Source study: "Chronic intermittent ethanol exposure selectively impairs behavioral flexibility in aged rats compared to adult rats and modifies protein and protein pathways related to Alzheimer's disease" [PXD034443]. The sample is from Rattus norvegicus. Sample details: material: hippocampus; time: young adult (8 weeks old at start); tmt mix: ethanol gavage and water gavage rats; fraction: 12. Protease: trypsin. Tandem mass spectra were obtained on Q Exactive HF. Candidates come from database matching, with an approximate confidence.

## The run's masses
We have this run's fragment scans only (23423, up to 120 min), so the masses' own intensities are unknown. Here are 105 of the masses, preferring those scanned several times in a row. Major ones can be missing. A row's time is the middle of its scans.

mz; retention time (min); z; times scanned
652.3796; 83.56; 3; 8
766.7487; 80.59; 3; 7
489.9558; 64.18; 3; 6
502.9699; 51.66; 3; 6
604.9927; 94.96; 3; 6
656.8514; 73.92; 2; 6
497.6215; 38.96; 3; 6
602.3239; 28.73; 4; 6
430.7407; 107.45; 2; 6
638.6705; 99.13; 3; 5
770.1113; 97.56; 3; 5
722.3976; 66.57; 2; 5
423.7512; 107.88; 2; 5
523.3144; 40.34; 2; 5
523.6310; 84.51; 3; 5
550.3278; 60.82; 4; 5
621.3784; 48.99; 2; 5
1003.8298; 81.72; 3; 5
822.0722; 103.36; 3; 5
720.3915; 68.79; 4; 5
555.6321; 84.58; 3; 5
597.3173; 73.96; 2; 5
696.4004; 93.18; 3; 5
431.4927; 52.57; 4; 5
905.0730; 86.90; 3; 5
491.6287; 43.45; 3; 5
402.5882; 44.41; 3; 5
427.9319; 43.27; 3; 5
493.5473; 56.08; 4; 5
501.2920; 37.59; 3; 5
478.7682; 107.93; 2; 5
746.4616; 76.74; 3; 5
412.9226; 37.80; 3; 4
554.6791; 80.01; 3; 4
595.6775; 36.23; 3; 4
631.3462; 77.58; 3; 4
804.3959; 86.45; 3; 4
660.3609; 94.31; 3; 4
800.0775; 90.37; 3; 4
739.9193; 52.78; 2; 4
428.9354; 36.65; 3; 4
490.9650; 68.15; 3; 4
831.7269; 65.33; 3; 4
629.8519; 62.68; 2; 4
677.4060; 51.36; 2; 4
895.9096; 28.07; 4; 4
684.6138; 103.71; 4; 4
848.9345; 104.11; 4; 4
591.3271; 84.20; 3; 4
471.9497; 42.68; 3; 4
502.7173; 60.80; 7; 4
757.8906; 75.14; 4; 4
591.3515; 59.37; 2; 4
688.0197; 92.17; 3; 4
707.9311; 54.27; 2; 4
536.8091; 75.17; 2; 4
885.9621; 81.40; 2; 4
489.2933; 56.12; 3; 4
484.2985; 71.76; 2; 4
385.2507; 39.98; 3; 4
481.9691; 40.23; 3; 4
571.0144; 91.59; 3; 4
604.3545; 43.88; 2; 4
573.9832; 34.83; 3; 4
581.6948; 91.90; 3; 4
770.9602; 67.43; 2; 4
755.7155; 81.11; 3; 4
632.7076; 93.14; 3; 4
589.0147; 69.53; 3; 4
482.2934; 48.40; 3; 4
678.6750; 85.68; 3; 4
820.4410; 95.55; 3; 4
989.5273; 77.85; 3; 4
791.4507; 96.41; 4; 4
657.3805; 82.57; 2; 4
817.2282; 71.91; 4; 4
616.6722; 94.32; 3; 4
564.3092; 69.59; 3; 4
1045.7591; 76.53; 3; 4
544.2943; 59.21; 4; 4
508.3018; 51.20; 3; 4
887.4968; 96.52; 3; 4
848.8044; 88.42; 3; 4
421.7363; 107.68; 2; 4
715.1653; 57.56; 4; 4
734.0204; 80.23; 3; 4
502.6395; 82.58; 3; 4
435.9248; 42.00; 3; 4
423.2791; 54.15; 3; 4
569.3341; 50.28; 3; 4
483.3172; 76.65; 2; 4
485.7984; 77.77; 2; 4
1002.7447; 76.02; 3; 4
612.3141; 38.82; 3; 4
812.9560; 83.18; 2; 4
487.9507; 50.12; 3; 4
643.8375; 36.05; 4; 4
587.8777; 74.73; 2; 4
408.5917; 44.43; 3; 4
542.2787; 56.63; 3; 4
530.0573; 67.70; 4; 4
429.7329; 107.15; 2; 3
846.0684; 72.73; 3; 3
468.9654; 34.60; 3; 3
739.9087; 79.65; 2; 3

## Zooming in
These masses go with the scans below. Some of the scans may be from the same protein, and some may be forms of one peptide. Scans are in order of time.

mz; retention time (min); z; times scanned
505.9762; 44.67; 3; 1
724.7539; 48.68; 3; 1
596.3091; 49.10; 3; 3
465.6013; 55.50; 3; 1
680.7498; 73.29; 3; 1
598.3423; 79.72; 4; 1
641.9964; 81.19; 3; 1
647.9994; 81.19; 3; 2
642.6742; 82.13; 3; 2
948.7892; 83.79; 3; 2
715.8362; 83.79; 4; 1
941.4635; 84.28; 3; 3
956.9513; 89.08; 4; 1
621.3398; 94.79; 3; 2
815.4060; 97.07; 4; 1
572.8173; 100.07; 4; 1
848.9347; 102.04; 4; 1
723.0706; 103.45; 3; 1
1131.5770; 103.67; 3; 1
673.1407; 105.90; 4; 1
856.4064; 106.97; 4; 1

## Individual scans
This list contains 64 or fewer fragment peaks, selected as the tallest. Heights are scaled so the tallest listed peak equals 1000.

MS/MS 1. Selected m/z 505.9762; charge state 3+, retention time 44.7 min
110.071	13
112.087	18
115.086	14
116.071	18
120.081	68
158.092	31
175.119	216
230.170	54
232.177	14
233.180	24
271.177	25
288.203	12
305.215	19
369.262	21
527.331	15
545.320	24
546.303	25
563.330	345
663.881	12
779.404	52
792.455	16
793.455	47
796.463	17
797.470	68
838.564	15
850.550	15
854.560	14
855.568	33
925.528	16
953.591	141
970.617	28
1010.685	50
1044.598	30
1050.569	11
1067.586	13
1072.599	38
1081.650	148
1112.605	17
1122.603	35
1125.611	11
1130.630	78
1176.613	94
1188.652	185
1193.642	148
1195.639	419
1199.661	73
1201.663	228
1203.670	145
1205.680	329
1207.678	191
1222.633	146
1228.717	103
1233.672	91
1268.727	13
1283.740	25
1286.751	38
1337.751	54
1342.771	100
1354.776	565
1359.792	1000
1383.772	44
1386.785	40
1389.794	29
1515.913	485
Candidates, best first:
  [+304.2071]-K[+304.2071]TDQFLR (almost certain)
Peak labels: 175.119 (y1), 288.203 (y2), 563.330 (y4), 779.404 (y6), 369.262 (b1²⁺), 838.564 (b2), 953.591 (b3), 1081.650 (b4), 1228.717 (b5), 158.092 (y1-NH3), 271.177 (y2-NH3), 545.320 (y4-H2O), 546.303 (y4-NH3), 1515.913 (p), 112.087 (immonium R-NH3), 120.081 (immonium F), 305.215 (intact tag)

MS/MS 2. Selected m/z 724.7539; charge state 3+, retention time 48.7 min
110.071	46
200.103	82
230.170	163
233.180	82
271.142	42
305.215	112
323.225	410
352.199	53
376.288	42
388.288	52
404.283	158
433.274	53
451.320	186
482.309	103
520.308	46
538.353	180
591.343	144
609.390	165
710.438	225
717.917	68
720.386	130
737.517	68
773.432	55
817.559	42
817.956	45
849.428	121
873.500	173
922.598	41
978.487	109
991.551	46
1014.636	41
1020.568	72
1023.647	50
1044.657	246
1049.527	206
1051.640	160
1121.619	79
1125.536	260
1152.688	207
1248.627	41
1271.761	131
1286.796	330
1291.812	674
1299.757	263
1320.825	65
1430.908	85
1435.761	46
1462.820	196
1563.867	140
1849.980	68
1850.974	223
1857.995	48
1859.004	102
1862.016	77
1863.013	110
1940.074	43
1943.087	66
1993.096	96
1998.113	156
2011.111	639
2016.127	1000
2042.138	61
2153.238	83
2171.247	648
Candidates, best first:
  [+304.2071]-K[+304.2071]GQETFYTASK[+304.2071] (almost certain)
Peak labels: 451.320 (y1), 538.353 (y2), 609.390 (y3), 710.438 (y4), 873.500 (y5), 1020.568 (y6), 1121.619 (y7), 737.517 (b1), 922.598 (b3), 1051.640 (b4), 1152.688 (b5), 1299.757 (b6), 1462.820 (b7), 1563.867 (b8), 817.956 (b9²⁺), 773.432 (b8-H2O²⁺), 1023.647 (a4), 1271.761 (a6), 305.215 (intact tag)

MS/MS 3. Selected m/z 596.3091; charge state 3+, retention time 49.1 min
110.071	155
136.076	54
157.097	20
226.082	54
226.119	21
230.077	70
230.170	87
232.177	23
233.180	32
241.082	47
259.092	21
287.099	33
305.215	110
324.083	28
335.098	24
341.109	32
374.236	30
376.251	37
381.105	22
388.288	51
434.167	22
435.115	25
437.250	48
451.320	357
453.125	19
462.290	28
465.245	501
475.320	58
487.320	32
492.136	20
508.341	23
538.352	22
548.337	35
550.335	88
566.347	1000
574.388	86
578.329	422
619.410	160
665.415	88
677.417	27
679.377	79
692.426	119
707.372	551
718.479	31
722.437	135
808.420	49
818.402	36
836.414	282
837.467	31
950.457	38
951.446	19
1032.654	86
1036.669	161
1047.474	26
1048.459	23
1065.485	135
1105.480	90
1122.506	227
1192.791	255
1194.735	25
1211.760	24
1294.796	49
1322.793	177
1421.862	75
Candidates, best first:
  [+304.2071]-C[+57.0215]LEENN[+0.9840]GVDK[+304.2071] (more likely than not)
  [+304.2071]-C[+57.0215]IEENN[+0.9840]GVDK[+304.2071] (less likely)
Mass alone cannot separate the I and L versions.
Peak labels, assuming the first: 451.320 (y1), 566.347 (y2), 665.415 (y3), 722.437 (y4), 837.467 (y5), 465.245 (b1), 578.329 (b2), 707.372 (b3), 836.414 (b4), 950.457 (b5), 1065.485 (b6), 1122.506 (b7), 548.337 (y2-H2O), 818.402 (b4-H2O), 1047.474 (b6-H2O), 1048.459 (b6-NH3), 1105.480 (b7-NH3), 437.250 (a1), 550.335 (a2), 679.377 (a3), 808.420 (a4), 157.097 (int. GV), 230.077 (int. NN[+0.9840]), 241.082 (int. EE-H2O), 259.092 (int. EE), 287.099 (int. NN[+0.9840]G), 305.215 (intact tag)

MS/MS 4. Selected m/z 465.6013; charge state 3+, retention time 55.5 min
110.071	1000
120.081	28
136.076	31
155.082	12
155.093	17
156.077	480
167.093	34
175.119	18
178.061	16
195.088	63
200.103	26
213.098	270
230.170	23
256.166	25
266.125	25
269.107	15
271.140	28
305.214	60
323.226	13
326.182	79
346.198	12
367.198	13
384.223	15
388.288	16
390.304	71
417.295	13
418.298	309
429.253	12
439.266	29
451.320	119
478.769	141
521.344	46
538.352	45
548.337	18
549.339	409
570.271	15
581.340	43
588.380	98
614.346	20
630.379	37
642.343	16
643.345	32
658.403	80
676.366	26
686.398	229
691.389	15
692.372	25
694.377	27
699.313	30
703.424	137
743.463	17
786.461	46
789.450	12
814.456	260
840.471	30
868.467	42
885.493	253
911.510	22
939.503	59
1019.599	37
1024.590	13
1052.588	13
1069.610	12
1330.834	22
Candidates, best first:
  [+304.2071]-LMHQAALLGH (almost certain)
Peak labels: 156.077 (y1), 213.098 (y2), 326.182 (y3), 439.266 (y4), 581.340 (y6), 418.298 (b1), 549.339 (b2), 686.398 (b3), 814.456 (b4), 885.493 (b5), 478.769 (b6²⁺), 1069.610 (b7), 195.088 (y2-H2O), 692.372 (y7-NH3), 868.467 (b5-NH3), 939.503 (b6-NH3), 1052.588 (b7-NH3), 390.304 (a1), 521.344 (a2), 658.403 (a3), 786.461 (a4), 200.103 (int. QA), 256.166 (int. AAL), 266.125 (int. HQ), 269.107 (int. MH), 271.140 (int. QAA), 384.223 (int. QAAL), 110.071 (immonium H), 305.214 (intact tag)

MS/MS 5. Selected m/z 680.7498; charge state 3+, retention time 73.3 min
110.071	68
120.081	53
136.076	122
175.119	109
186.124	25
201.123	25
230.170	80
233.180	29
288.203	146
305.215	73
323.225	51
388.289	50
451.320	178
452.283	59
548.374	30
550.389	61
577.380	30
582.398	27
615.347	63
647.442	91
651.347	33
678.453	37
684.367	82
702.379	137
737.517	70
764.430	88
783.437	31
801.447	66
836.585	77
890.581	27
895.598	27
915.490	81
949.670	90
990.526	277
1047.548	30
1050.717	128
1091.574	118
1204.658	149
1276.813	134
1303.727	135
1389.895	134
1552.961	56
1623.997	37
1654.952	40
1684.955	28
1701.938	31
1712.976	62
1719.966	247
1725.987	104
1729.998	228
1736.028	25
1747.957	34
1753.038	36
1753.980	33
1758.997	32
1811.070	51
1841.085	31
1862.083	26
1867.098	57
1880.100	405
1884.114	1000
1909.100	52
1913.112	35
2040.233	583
Candidates, best first:
  [+304.2071]-K[+304.2071]VLTPELYAELR (almost certain)
Peak labels: 175.119 (y1), 288.203 (y2), 651.347 (y5), 764.430 (y6), 990.526 (y8), 1091.574 (y9), 1204.658 (y10), 1303.727 (y11), 737.517 (b1), 836.585 (b2), 949.670 (b3), 1050.717 (b4), 1276.813 (b6), 1389.895 (b7), 1552.961 (b8), 1623.997 (b9), 1753.038 (b10), 1736.028 (b10-NH3), 2040.233 (p), 136.076 (immonium Y), 305.215 (intact tag)

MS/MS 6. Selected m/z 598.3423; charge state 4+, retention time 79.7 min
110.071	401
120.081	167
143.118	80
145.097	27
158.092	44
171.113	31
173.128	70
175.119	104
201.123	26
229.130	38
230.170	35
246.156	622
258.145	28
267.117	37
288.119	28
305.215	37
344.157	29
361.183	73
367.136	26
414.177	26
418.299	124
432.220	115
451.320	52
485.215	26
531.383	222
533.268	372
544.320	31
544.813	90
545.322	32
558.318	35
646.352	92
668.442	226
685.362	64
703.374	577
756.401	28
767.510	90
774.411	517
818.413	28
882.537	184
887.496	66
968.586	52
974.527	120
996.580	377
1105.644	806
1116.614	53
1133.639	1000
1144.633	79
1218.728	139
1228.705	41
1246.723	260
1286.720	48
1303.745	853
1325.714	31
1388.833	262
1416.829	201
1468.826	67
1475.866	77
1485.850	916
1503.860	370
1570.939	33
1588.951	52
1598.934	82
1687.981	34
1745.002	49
Candidates, best first:
  [+304.2071]-ILHVDNHIGISIAGLTADAR (almost certain)
Peak labels: 175.119 (y1), 246.156 (y2), 361.183 (y3), 432.220 (y4), 533.268 (y5), 646.352 (y6), 703.374 (y7), 774.411 (y8), 887.496 (y9), 974.527 (y10), 1144.633 (y12), 418.299 (b1), 531.383 (b2), 668.442 (b3), 767.510 (b4), 882.537 (b5), 996.580 (b6), 1133.639 (b7), 1246.723 (b8), 1303.745 (b9), 1416.829 (b10), 1503.860 (b11), 1687.981 (b13), 1745.002 (b14), 158.092 (y1-NH3), 229.130 (y2-NH3), 344.157 (y3-NH3), 685.362 (y7-H2O), 756.401 (y8-H2O), 1116.614 (b7-NH3), 558.318 (b7-H2O²⁺), 1228.705 (b8-H2O), 1286.720 (b9-NH3), 1485.850 (b11-H2O), 1598.934 (b12-H2O), 968.586 (a6), 1105.644 (a7), 1218.728 (a8), 1388.833 (a10), 1475.866 (a11), 143.118 (int. IG-CO), 171.113 (int. IG), 173.128 (int. IS-CO), 201.123 (int. IS), 258.145 (int. GIS), 288.119 (int. TAD), 367.136 (int. DNH), 110.071 (immonium H), 305.215 (intact tag)

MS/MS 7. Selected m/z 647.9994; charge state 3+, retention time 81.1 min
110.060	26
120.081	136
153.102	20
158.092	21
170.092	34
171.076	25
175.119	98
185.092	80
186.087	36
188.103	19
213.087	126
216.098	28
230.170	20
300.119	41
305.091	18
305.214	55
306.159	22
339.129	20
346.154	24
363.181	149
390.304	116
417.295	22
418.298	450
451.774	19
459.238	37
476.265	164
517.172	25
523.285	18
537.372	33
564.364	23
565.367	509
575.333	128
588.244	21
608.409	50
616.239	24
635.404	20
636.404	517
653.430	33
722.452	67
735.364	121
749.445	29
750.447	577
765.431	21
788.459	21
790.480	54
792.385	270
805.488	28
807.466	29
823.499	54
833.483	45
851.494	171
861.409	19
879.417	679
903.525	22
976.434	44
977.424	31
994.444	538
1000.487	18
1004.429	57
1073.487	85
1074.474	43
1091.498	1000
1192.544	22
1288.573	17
Candidates, best first:
  [+304.2071]-IFANTPDSGC[+57.0215]VLGMR (almost certain)
Peak labels: 175.119 (y1), 306.159 (y2), 363.181 (y3), 476.265 (y4), 575.333 (y5), 735.364 (y6), 792.385 (y7), 879.417 (y8), 994.444 (y9), 1091.498 (y10), 1192.544 (y11), 418.298 (b1), 565.367 (b2), 636.404 (b3), 750.447 (b4), 851.494 (b5), 158.092 (y1-NH3), 346.154 (y3-NH3), 459.238 (y4-NH3), 861.409 (y8-H2O), 976.434 (y9-H2O), 977.424 (y9-NH3), 1073.487 (y10-H2O), 1074.474 (y10-NH3), 1288.573 (y12-H2O), 833.483 (b5-H2O), 390.304 (a1), 537.372 (a2), 608.409 (a3), 722.452 (a4), 823.499 (a5), 185.092 (int. PD-CO), 186.087 (int. AN), 188.103 (int. NT-CO), 213.087 (int. PD), 216.098 (int. NT), 300.119 (int. PDS), 305.091 (int. SGC[+57.0215]), 517.172 (int. PDSGC[+57.0215]), 616.239 (int. PDSGC[+57.0215]V), 120.081 (immonium F), 305.214 (intact tag)

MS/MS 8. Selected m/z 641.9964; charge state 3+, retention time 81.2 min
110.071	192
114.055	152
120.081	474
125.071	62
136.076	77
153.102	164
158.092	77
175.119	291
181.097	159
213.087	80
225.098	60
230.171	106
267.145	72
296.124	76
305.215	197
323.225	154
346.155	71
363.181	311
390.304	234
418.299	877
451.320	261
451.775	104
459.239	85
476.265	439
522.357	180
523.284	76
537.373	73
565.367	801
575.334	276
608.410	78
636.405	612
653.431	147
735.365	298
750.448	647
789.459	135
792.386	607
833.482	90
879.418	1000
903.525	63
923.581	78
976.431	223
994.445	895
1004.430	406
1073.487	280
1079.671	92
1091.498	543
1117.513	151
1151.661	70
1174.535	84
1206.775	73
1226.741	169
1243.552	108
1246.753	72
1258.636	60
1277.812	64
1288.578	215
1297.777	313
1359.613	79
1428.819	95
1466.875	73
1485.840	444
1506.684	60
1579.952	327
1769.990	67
Compared with scan 7, this peptide measures about 18.01 Da lighter. The peaks in common include that scan's y3, y4, y5, y6, y7, y8, y9 and y10. Moved by the same mass: scan 7's b5 to 833.482, y11 to 1174.535.
Candidates, best first:
  [+304.2071]-IFANT[-18.0106]PDSGC[+57.0215]VLGMR (highly likely)
Peak labels: 175.119 (y1), 363.181 (y3), 476.265 (y4), 575.334 (y5), 735.365 (y6), 792.386 (y7), 879.418 (y8), 994.445 (y9), 1091.498 (y10), 1174.535 (y11), 1288.578 (y12), 1359.613 (y13), 1506.684 (y14), 418.299 (b1), 565.367 (b2), 636.405 (b3), 750.448 (b4), 833.482 (b5), 158.092 (y1-NH3), 346.155 (y3-NH3), 459.239 (y4-NH3), 976.431 (y9-H2O), 1073.487 (y10-H2O), 390.304 (a1), 537.373 (a2), 608.410 (a3), 153.102 (int. T[-18.0106]P-CO), 181.097 (int. T[-18.0106]P), 213.087 (int. PD), 296.124 (int. T[-18.0106]PD), 120.081 (immonium F), 305.215 (intact tag)

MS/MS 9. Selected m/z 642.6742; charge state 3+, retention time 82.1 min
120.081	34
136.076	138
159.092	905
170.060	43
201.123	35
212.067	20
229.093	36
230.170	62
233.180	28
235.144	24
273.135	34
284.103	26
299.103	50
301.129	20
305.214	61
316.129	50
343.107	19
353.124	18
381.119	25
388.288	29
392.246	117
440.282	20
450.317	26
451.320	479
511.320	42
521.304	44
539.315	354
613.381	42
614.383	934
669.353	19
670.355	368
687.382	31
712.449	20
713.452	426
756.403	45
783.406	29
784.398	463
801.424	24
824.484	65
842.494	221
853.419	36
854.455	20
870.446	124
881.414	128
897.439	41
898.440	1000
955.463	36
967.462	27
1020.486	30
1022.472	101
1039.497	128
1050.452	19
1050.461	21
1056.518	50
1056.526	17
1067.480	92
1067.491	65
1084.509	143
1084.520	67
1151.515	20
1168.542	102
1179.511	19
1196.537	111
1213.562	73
Candidates, best first:
  [+304.2071]-SFMNNWEVYK[+304.2071] (almost certain)
Peak labels: 451.320 (y1), 614.383 (y2), 713.452 (y3), 842.494 (y4), 392.246 (b1), 539.315 (b2), 670.355 (b3), 784.398 (b4), 898.440 (b5), 1084.520 (b6), 1213.562 (b7), 824.484 (y4-H2O), 521.304 (b2-H2O), 881.414 (b5-NH3), 1067.491 (b6-NH3), 1196.537 (b7-NH3), 511.320 (a2), 756.403 (a4), 870.446 (a5), 1056.526 (a6), 229.093 (int. NN), 273.135 (int. NW-CO), 301.129 (int. NW), 316.129 (int. WE), 120.081 (immonium F), 136.076 (immonium Y), 159.092 (immonium W), 305.214 (intact tag)

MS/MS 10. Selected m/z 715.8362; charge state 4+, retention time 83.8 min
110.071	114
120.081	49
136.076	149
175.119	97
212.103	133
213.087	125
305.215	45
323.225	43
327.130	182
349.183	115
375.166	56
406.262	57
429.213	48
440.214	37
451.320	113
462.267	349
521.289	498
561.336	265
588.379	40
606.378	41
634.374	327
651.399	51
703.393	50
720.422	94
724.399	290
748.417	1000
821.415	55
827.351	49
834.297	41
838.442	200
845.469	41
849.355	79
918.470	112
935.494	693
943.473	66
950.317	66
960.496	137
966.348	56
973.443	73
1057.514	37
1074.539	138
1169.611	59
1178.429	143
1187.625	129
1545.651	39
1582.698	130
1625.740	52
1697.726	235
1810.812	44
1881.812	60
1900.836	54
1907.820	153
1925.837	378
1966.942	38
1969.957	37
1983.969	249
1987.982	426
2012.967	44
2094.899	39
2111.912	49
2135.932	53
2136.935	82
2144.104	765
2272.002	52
Candidates, best first:
  [+304.2071]-TDLNPDNLQGGDDLDPNYVLSSR and a calcium ion in place of two protons (+37.947 Da), position not fixed by the fragments (highly likely)
Peak labels: 175.119 (y1), 349.183 (y3), 462.267 (y4), 561.336 (y5), 724.399 (y6), 838.442 (y7), 935.494 (y8), 1545.651 (y14), 1900.836 (y17), 406.262 (b1), 521.289 (b2), 634.374 (b3), 748.417 (b4), 845.469 (b5), 960.496 (b6), 1074.539 (b7), 1187.625 (b8), 1582.698 (b12), 1697.726 (b13), 1810.812 (b14), 1925.837 (b15), 2136.935 (b17), 821.415 (y7-NH3), 918.470 (y8-NH3), 2094.899 (y19-H2O), 943.473 (b6-NH3), 1057.514 (b7-NH3), 1169.611 (b8-H2O), 1907.820 (b15-H2O), 606.378 (a3), 720.422 (a4), 212.103 (int. NP), 213.087 (int. PD), 327.130 (int. NPD), 375.166 (int. PNY), 440.214 (int. DLNP), 136.076 (immonium Y), 305.215 (intact tag)

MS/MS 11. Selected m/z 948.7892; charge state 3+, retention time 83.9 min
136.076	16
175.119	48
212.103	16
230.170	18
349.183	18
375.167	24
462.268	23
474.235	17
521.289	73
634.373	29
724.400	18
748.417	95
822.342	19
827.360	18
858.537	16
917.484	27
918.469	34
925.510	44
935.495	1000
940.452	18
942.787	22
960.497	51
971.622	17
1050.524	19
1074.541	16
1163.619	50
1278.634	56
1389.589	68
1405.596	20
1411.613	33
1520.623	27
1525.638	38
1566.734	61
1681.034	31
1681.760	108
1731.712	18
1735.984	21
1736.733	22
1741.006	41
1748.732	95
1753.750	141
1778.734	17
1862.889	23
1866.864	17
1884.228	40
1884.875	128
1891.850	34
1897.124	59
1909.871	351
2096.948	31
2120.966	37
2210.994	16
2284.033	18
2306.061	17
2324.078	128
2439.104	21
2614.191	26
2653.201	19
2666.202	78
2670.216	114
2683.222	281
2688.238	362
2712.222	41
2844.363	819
Compared with scan 10, the neutral mass is about 15.97 Da lighter. Shared peaks include scan 10's b4, b6, b7, y1, y3, y4, y6 and y8. Shifted by that mass: scan 10's b12 to 1566.734, b13 to 1681.760, b15 to 1909.871, b17 to 2120.966, y17 to 1884.875.
Candidates, best first:
  [+304.2071]-TDLNPDNLQGGDDLDPNYVLSSR with a sodium ion in place of a proton (+21.982 Da) (unlocalised) (highly likely)
Peak labels: 175.119 (y1), 349.183 (y3), 462.268 (y4), 724.400 (y6), 935.495 (y8), 1050.524 (y9), 1278.634 (y11), 1884.875 (y17), 2096.948 (y19), 2210.994 (y20), 2324.078 (y21), 2439.104 (y22), 521.289 (b2), 634.373 (b3), 748.417 (b4), 960.497 (b6), 1074.541 (b7), 1566.734 (b12), 1681.760 (b13), 1909.871 (b15), 2120.966 (b17), 2284.033 (b18), 917.484 (y8-H2O), 918.469 (y8-NH3), 1866.864 (y17-H2O), 2306.061 (y21-H2O), 1891.850 (b15-H2O), 2653.201 (b22-NH3), 942.787 (p-H2O³⁺), 2844.363 (p), 212.103 (int. NP), 375.167 (int. PNY), 474.235 (int. PNYV), 136.076 (immonium Y)

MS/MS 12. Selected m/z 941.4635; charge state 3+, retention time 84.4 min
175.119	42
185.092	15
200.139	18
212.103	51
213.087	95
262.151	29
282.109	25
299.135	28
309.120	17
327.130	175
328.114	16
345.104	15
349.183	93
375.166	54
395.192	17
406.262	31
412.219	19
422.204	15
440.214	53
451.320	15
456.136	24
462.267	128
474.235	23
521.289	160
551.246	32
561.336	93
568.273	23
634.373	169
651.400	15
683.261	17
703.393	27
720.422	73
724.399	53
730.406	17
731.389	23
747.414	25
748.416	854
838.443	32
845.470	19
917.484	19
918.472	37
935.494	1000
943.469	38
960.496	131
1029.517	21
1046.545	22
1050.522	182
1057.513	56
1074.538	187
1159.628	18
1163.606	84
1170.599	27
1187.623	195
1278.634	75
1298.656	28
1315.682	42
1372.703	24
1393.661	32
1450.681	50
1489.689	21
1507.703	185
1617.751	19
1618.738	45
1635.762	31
Compared with scan 11, this peptide measures about 21.98 Da lighter. Shared peaks include that scan's b7, y1, y3, y4, y6, y8, y9 and y11.
Candidates, best first:
  [+304.2071]-TDLNPDNLQGGDDLDPNYVLSSR (almost certain)
Peak labels: 175.119 (y1), 262.151 (y2), 349.183 (y3), 462.267 (y4), 561.336 (y5), 724.399 (y6), 838.443 (y7), 935.494 (y8), 1050.522 (y9), 1163.606 (y10), 1278.634 (y11), 1393.661 (y12), 1450.681 (y13), 1507.703 (y14), 1635.762 (y15), 406.262 (b1), 521.289 (b2), 634.373 (b3), 748.416 (b4), 845.470 (b5), 960.496 (b6), 1074.538 (b7), 1187.623 (b8), 1315.682 (b9), 1372.703 (b10), 917.484 (y8-H2O), 918.472 (y8-NH3), 1489.689 (y14-H2O), 1617.751 (y15-H2O), 1618.738 (y15-NH3), 730.406 (b4-H2O), 731.389 (b4-NH3), 943.469 (b6-NH3), 1057.513 (b7-NH3), 1170.599 (b8-NH3), 1298.656 (b9-NH3), 720.422 (a4), 1046.545 (a7), 1159.628 (a8), 185.092 (int. PD-CO), 212.103 (int. NP), 213.087 (int. PD), 327.130 (int. NPD), 345.104 (int. GGDD), 375.166 (int. PNY), 440.214 (int. DLNP), 474.235 (int. PNYV), 568.273 (int. PDNLQ)

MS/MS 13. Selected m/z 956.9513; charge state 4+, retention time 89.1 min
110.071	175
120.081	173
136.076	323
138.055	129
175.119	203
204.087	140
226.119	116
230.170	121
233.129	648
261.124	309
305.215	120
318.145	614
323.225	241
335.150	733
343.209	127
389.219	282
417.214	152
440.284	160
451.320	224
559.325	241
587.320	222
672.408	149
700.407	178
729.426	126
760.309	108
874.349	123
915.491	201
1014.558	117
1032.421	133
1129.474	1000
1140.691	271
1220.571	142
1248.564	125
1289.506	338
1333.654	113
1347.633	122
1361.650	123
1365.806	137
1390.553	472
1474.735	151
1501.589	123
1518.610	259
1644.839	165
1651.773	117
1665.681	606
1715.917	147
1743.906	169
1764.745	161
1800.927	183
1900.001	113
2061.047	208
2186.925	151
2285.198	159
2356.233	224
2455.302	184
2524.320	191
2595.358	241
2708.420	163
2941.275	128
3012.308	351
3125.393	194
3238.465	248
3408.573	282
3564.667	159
Candidates, best first:
  [+304.2071]-PYGVGLLIAGYDDMGPHVFQTC[+57.0215]PSANYFDC[+57.0215]R (highly likely)
Peak labels: 175.119 (y1), 335.150 (y2), 760.309 (y5), 874.349 (y6), 1032.421 (y8), 1129.474 (y9), 1289.506 (y10), 1390.553 (y11), 1518.610 (y12), 1665.681 (y13), 1764.745 (y14), 2186.925 (y18), 2061.047 (b17), 1501.589 (y12-NH3), 110.071 (immonium H), 120.081 (immonium F), 136.076 (immonium Y), 305.215 (intact tag)

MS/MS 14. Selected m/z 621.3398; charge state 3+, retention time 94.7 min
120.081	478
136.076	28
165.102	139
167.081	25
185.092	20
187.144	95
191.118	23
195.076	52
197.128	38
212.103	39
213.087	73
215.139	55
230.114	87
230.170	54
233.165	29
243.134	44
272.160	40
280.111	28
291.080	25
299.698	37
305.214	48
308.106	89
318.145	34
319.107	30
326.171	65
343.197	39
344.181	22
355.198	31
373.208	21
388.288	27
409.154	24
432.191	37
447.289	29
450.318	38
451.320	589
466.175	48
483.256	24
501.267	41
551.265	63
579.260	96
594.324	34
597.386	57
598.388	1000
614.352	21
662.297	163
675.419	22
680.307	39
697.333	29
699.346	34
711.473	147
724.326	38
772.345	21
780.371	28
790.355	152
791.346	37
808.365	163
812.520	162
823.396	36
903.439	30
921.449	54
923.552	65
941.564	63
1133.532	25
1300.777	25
Candidates, best first:
  FC[+57.0215]TGLTQIETLFK[+304.2071] (almost certain)
Peak labels: 451.320 (y1), 598.388 (y2), 299.698 (y2²⁺), 711.473 (y3), 812.520 (y4), 941.564 (y5), 308.106 (b2), 409.154 (b3), 466.175 (b4), 579.260 (b5), 680.307 (b6), 808.365 (b7), 921.449 (b8), 923.552 (y5-H2O), 662.297 (b6-H2O), 790.355 (b7-H2O), 791.346 (b7-NH3), 903.439 (b8-H2O), 1133.532 (b10-H2O), 280.111 (a2), 551.265 (a5), 780.371 (a7), 187.144 (int. LT-CO), 197.128 (int. LT-H2O), 212.103 (int. TQ-H2O), 215.139 (int. LT), 230.114 (int. TQ), 243.134 (int. IE), 272.160 (int. TGL), 319.107 (int. C[+57.0215]TG), 326.171 (int. IET-H2O), 343.197 (int. LTQ), 344.181 (int. IET), 373.208 (int. TGLT), 432.191 (int. C[+57.0215]TGL), 120.081 (immonium F), 305.214 (intact tag)

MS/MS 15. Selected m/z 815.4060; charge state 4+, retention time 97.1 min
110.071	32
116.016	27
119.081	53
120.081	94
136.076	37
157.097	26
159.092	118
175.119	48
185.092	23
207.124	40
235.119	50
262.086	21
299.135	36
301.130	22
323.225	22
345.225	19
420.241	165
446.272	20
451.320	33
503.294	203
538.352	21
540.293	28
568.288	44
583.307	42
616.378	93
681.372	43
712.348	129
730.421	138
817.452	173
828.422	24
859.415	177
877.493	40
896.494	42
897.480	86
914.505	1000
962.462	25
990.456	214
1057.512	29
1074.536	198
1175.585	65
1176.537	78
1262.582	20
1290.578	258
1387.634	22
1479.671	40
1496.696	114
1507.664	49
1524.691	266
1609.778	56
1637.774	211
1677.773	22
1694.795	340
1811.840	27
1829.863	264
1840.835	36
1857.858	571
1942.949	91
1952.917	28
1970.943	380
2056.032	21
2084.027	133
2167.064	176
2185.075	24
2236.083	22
Candidates, best first:
  [+304.2071]-N[+0.9840]YEFMWNPHLGYILTC[+57.0215]PSNLGTGLR (almost certain)
Peak labels: 175.119 (y1), 345.225 (y3), 446.272 (y4), 503.294 (y5), 616.378 (y6), 730.421 (y7), 817.452 (y8), 914.505 (y9), 1074.536 (y10), 1175.585 (y11), 420.241 (b1), 583.307 (b2), 712.348 (b3), 859.415 (b4), 990.456 (b5), 1176.537 (b6), 1290.578 (b7), 1387.634 (b8), 1524.691 (b9), 1637.774 (b10), 1694.795 (b11), 1857.858 (b12), 1970.943 (b13), 2084.027 (b14), 2185.075 (b15), 896.494 (y9-H2O), 897.480 (y9-NH3), 1057.512 (y10-NH3), 1507.664 (b9-NH3), 1677.773 (b11-NH3), 1840.835 (b12-NH3), 1952.917 (b13-H2O), 2167.064 (b15-H2O), 962.462 (a5), 1262.582 (a7), 1496.696 (a9), 1609.778 (a10), 1829.863 (a12), 1942.949 (a13), 2056.032 (a14), 157.097 (int. PS-CO), 185.092 (int. PS), 207.124 (int. PH-CO), 235.119 (int. PH), 262.086 (int. TC[+57.0215]), 299.135 (int. PSN), 301.130 (int. WN), 568.288 (int. PHLGY), 681.372 (int. PHLGYI), 110.071 (immonium H), 120.081 (immonium F), 136.076 (immonium Y), 159.092 (immonium W)

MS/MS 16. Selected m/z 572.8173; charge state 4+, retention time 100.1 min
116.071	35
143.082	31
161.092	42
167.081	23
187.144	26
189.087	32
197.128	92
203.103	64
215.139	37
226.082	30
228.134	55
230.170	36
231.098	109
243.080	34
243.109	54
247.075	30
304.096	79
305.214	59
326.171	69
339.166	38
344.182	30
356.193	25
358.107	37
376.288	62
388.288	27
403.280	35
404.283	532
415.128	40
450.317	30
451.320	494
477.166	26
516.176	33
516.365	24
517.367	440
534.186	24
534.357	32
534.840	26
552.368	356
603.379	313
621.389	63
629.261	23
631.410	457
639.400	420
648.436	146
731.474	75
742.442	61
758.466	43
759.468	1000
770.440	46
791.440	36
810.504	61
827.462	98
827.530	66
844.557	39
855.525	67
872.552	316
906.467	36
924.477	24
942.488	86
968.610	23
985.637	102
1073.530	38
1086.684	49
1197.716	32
Candidates, best first:
  [+304.2071]-VINQILTEMDGMSTK[+304.2071] (almost certain)
Peak labels: 451.320 (y1), 552.368 (y2), 639.400 (y3), 770.440 (y4), 827.462 (y5), 942.488 (y6), 1073.530 (y7), 404.283 (b1), 517.367 (b2), 631.410 (b3), 759.468 (b4), 872.552 (b5), 985.637 (b6), 1086.684 (b7), 534.357 (y2-H2O), 621.389 (y3-H2O), 924.477 (y6-H2O), 742.442 (b4-NH3), 855.525 (b5-NH3), 968.610 (b6-NH3), 1197.716 (b8-H2O), 376.288 (a1), 731.474 (a4), 844.557 (a5), 161.092 (int. ST-CO), 187.144 (int. LT-CO), 189.087 (int. ST), 197.128 (int. LT-H2O), 203.103 (int. TE-CO), 215.139 (int. LT), 228.134 (int. IN), 231.098 (int. TE), 243.109 (int. NQ), 247.075 (int. MD), 304.096 (int. MDG), 326.171 (int. LTE-H2O), 344.182 (int. LTE), 356.193 (int. INQ), 477.166 (int. TEMD), 305.214 (intact tag)

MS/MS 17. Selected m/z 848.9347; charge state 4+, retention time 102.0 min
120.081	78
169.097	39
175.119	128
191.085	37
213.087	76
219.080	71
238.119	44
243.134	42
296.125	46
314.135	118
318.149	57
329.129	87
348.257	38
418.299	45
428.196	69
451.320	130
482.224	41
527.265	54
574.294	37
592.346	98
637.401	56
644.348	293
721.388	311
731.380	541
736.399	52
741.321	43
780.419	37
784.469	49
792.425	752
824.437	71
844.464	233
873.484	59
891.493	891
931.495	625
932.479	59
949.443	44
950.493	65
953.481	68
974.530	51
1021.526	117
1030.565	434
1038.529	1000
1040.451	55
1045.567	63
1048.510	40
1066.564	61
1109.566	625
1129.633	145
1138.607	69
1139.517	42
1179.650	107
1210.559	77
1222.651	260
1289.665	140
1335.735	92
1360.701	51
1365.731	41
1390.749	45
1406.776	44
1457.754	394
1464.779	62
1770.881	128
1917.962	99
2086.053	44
Candidates, best first:
  [+304.2071]-MGVEAVM[+15.9949]ALLEGTPDTPAC[+57.0215]VVSLSGNQAVR (almost certain)
Peak labels: 175.119 (y1), 644.348 (y6), 731.380 (y7), 844.464 (y8), 931.495 (y9), 1030.565 (y10), 1129.633 (y11), 1289.665 (y12), 1360.701 (y13), 1457.754 (y14), 1770.881 (y17), 592.346 (b3), 721.388 (b4), 792.425 (b5), 891.493 (b6), 1038.529 (b7), 1109.566 (b8), 1222.651 (b9), 1335.735 (b10), 1464.779 (b11), 873.484 (b6-H2O), 974.530 (b7-CH4SO), 1045.567 (b8-CH4SO), 1917.962 (b16-H2O), 2086.053 (b18-H2O), 169.097 (int. PA), 191.085 (int. M[+15.9949]A-CO), 213.087 (int. PD), 219.080 (int. M[+15.9949]A), 243.134 (int. LE), 296.125 (int. TPD-H2O), 314.135 (int. TPD), 318.149 (int. AVM[+15.9949]), 329.129 (int. PAC[+57.0215]), 428.196 (int. PAC[+57.0215]V), 482.224 (int. PDTPA), 527.265 (int. PAC[+57.0215]VV)
Likely interfering peptide: [+304.2071]-FDVNTSAVQVLIEHIGNLDR, charge 3, m/z 848.80; its peaks: 574.294 (y5), 780.419 (b4), 824.437 (y7), 953.481 (y8), 1066.564 (y9), 1138.607 (b8), 1179.650 (y10), 1365.731 (b10), 1406.776 (y12)

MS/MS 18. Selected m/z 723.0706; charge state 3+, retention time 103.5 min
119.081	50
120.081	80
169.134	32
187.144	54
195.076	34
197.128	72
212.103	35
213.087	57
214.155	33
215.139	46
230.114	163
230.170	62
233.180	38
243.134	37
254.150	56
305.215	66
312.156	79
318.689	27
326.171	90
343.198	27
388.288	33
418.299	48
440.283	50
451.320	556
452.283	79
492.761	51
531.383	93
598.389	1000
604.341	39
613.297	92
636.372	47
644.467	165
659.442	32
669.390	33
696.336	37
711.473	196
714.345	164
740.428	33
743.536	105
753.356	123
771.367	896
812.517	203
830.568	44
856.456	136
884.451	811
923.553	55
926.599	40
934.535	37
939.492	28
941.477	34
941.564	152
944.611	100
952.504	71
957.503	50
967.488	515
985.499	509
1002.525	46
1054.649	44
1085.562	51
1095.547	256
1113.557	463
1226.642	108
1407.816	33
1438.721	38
Candidates, best first: no reliable match

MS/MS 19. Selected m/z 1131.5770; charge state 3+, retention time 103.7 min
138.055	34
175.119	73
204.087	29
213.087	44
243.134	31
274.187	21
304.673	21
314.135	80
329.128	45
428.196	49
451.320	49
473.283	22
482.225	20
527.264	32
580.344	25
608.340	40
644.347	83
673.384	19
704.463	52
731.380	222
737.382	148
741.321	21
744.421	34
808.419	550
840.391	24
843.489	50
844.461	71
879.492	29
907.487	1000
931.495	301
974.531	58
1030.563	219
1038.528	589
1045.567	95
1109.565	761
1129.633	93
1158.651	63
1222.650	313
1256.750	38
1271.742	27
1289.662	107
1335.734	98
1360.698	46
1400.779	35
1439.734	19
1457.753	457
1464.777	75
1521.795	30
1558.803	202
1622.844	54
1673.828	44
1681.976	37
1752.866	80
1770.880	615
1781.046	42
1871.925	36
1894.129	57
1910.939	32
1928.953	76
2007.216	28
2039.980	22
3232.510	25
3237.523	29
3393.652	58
The same neutral mass as scan 17, in a different charge state, but 2 min later. A modification may sit on another residue here, which would move the fragments between the two sites. The peaks in common include scan 17's y8, y9, y10, y11, y12, y13, y14 and y17.
Candidates, best first:
  [+304.2071]-M[+15.9949]GVEAVMALLEGTPDTPAC[+57.0215]VVSLSGNQAVR (almost certain)
Peak labels: 175.119 (y1), 274.187 (y2), 473.283 (y4), 644.347 (y6), 731.380 (y7), 844.461 (y8), 931.495 (y9), 1030.563 (y10), 1129.633 (y11), 1289.662 (y12), 1360.698 (y13), 1457.753 (y14), 1558.803 (y15), 1673.828 (y16), 1770.880 (y17), 1871.925 (y18), 1928.953 (y19), 608.340 (b3), 737.382 (b4), 808.419 (b5), 907.487 (b6), 1038.528 (b7), 1109.565 (b8), 1222.650 (b9), 1335.734 (b10), 1464.777 (b11), 1521.795 (b12), 1622.844 (b13), 1439.734 (y14-H2O), 1752.866 (y17-H2O), 1910.939 (y19-H2O), 2039.980 (y20-H2O), 673.384 (b4-CH4SO), 744.421 (b5-CH4SO), 843.489 (b6-CH4SO), 974.531 (b7-CH4SO), 1045.567 (b8-CH4SO), 1158.651 (b9-CH4SO), 1271.742 (b10-CH4SO), 1400.779 (b11-CH4SO), 580.344 (a3), 879.492 (a6), 213.087 (int. PD), 243.134 (int. LE), 314.135 (int. TPD), 329.128 (int. PAC[+57.0215]), 428.196 (int. PAC[+57.0215]V), 482.225 (int. PDTPA), 527.264 (int. PAC[+57.0215]VV)

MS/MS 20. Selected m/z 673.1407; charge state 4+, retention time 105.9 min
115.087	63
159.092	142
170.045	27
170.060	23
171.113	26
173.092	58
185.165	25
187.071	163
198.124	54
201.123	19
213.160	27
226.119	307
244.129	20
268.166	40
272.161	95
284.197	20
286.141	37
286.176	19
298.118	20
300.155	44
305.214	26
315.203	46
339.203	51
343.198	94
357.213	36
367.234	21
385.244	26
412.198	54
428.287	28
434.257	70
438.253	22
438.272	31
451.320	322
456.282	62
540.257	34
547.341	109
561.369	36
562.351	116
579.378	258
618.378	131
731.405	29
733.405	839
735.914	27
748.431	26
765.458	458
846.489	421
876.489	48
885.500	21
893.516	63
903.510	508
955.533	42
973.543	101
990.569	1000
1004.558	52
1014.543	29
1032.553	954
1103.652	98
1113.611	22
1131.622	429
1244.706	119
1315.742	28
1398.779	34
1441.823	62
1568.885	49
Candidates, best first:
  [+304.2071]-EIADLGEVLATAVIPQWQK[+304.2071] (almost certain)
Peak labels: 451.320 (y1), 579.378 (y2), 765.458 (y3), 893.516 (y4), 990.569 (y5), 1103.652 (y6), 434.257 (b1), 547.341 (b2), 618.378 (b3), 733.405 (b4), 846.489 (b5), 903.510 (b6), 1032.553 (b7), 1131.622 (b8), 1244.706 (b9), 1315.742 (b10), 561.369 (y2-H2O), 562.351 (y2-NH3), 748.431 (y3-NH3), 876.489 (y4-NH3), 973.543 (y5-NH3), 885.500 (b6-H2O), 1014.543 (b7-H2O), 1113.611 (b8-H2O), 1398.779 (b11-H2O), 1568.885 (b13-H2O), 1004.558 (a7), 171.113 (int. LG), 173.092 (int. AT), 185.165 (int. VL-CO), 187.071 (int. AD), 198.124 (int. PQ-CO), 213.160 (int. VL), 226.119 (int. PQ), 244.129 (int. ATA), 268.166 (int. LAT-H2O), 272.161 (int. TAV), 284.197 (int. VLA), 286.141 (int. DLG), 286.176 (int. LAT), 300.155 (int. IAD), 339.203 (int. IPQ), 343.198 (int. ATAV), 357.213 (int. LATA), 385.244 (int. VLAT), 412.198 (int. PQW), 438.272 (int. VIPQ), 540.257 (int. PQWQ), 159.092 (immonium W), 305.214 (intact tag)

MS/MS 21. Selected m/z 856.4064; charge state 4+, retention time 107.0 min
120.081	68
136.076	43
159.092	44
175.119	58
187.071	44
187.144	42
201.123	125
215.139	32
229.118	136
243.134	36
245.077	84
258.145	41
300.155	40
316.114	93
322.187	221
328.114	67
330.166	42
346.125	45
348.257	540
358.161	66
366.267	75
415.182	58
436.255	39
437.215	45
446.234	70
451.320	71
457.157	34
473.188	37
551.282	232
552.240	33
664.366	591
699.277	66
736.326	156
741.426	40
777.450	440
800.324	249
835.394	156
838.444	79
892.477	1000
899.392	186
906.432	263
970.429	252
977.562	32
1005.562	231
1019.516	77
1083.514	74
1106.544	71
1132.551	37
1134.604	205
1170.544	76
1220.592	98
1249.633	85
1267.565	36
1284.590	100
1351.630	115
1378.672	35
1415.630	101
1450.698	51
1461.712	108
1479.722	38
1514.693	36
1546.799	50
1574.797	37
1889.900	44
Candidates, best first:
  [+304.2071]-MDLIDLEDETIDAEVMNSLAVTM[+15.9949]DDFR with an M+1 precursor (almost certain)
Peak labels: 175.119 (y1), 322.187 (y2), 437.215 (y3), 552.240 (y4), 699.277 (y5), 800.324 (y6), 899.392 (y7), 970.429 (y8), 1083.514 (y9), 1170.544 (y10), 1284.590 (y11), 1415.630 (y12), 1514.693 (y13), 436.255 (b1), 551.282 (b2), 664.366 (b3), 777.450 (b4), 892.477 (b5), 1005.562 (b6), 1134.604 (b7), 1249.633 (b8), 1378.672 (b9), 1479.722 (b10), 736.326 (y6-CH4SO), 835.394 (y7-CH4SO), 906.432 (y8-CH4SO), 1019.516 (y9-CH4SO), 1106.544 (y10-CH4SO), 1220.592 (y11-CH4SO), 1267.565 (y11-NH3), 1351.630 (y12-CH4SO), 1450.698 (y13-CH4SO), 1461.712 (b10-H2O), 1574.797 (b11-H2O), 1889.900 (b14-H2O), 977.562 (a6), 187.071 (int. DA), 187.144 (int. TI-CO), 201.123 (int. SL), 215.139 (int. TI), 229.118 (int. DL), 243.134 (int. LE), 245.077 (int. ED), 300.155 (int. IDA), 316.114 (int. DAE), 328.114 (int. DET-H2O), 330.166 (int. TID), 346.125 (int. DET), 358.161 (int. DLE), 415.182 (int. DAEV), 473.188 (int. DLED), 120.081 (immonium F)

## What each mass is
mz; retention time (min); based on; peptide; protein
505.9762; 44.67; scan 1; [+304.2071]-K[+304.2071]TDQFLR; Coq9
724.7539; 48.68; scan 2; [+304.2071]-K[+304.2071]GQETFYTASK[+304.2071]; Txnrd3
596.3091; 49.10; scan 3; [+304.2071]-C[+57.0215]LEENN[+0.9840]GVDK[+304.2071] (I or L uncertain); Slc1a3
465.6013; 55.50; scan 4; [+304.2071]-LMHQAALLGH; Txnrd3
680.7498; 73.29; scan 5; [+304.2071]-K[+304.2071]VLTPELYAELR; Ckb
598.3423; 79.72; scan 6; [+304.2071]-ILHVDNHIGISIAGLTADAR; Psma1
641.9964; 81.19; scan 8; [+304.2071]-IFANT[-18.0106]PDSGC[+57.0215]VLGMR; Pfkm
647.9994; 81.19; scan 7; [+304.2071]-IFANTPDSGC[+57.0215]VLGMR; Pfkm
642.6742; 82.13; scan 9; [+304.2071]-SFMNNWEVYK[+304.2071]; Pfkm
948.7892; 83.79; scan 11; [+304.2071]-TDLNPDNLQGGDDLDPNYVLSSR and a sodium ion in place of a proton (+21.982 Da), position not fixed by the fragments; Ckb
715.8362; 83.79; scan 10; [+304.2071]-TDLNPDNLQGGDDLDPNYVLSSR and a calcium ion in place of two protons (+37.947 Da), position not fixed by the fragments; Ckb
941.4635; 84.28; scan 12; [+304.2071]-TDLNPDNLQGGDDLDPNYVLSSR; Ckb
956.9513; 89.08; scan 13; [+304.2071]-PYGVGLLIAGYDDMGPHVFQTC[+57.0215]PSANYFDC[+57.0215]R; Psma1
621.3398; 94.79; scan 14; FC[+57.0215]TGLTQIETLFK[+304.2071]; Ckb
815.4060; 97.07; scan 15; [+304.2071]-N[+0.9840]YEFMWNPHLGYILTC[+57.0215]PSNLGTGLR; Ckb
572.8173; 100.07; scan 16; [+304.2071]-VINQILTEMDGMSTK[+304.2071]; Vcp
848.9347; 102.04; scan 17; [+304.2071]-MGVEAVM[+15.9949]ALLEGTPDTPAC[+57.0215]VVSLSGNQAVR; a variant or close relative of Pfkm
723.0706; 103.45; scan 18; unlabelled; -
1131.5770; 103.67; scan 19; [+304.2071]-M[+15.9949]GVEAVMALLEGTPDTPAC[+57.0215]VVSLSGNQAVR; a variant or close relative of Pfkm
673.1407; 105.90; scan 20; [+304.2071]-EIADLGEVLATAVIPQWQK[+304.2071]; Aars1
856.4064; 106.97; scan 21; [+304.2071]-MDLIDLEDETIDAEVMNSLAVTM[+15.9949]DDFR with an M+1 precursor; Vcp

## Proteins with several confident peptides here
- Scans 2 and 4: 2 peptides of thioredoxin-disulfide reductase (NADPH) (Txnrd3, A0A0G2K0G3). These scans cover residues 69-78 and 146-156 of its 506 residues.
- Scans 5, 10, 11, 12, 14 and 15: 4 peptides of Creatine kinase B-type (Ckb, P07335). These scans cover residues 32-43, 108-130, 253-265 and 268-292 of its 381 residues.
- Scans 6 and 13: 2 peptides of Proteasome subunit alpha type-1 (Psma1, P18420). These scans cover residues 63-82 and 127-157 of its 263 residues.
- Scans 7, 8, 9, 17 and 19: 3 peptides of ATP-dependent 6-phosphofructokinase, muscle type (Pfkm, P47858) or of its close relatives.
- Scans 16 and 21: 2 peptides of Transitional endoplasmic reticulum ATPase (Vcp, P46462). These scans cover residues 427-453 and 600-614 of its 806 residues.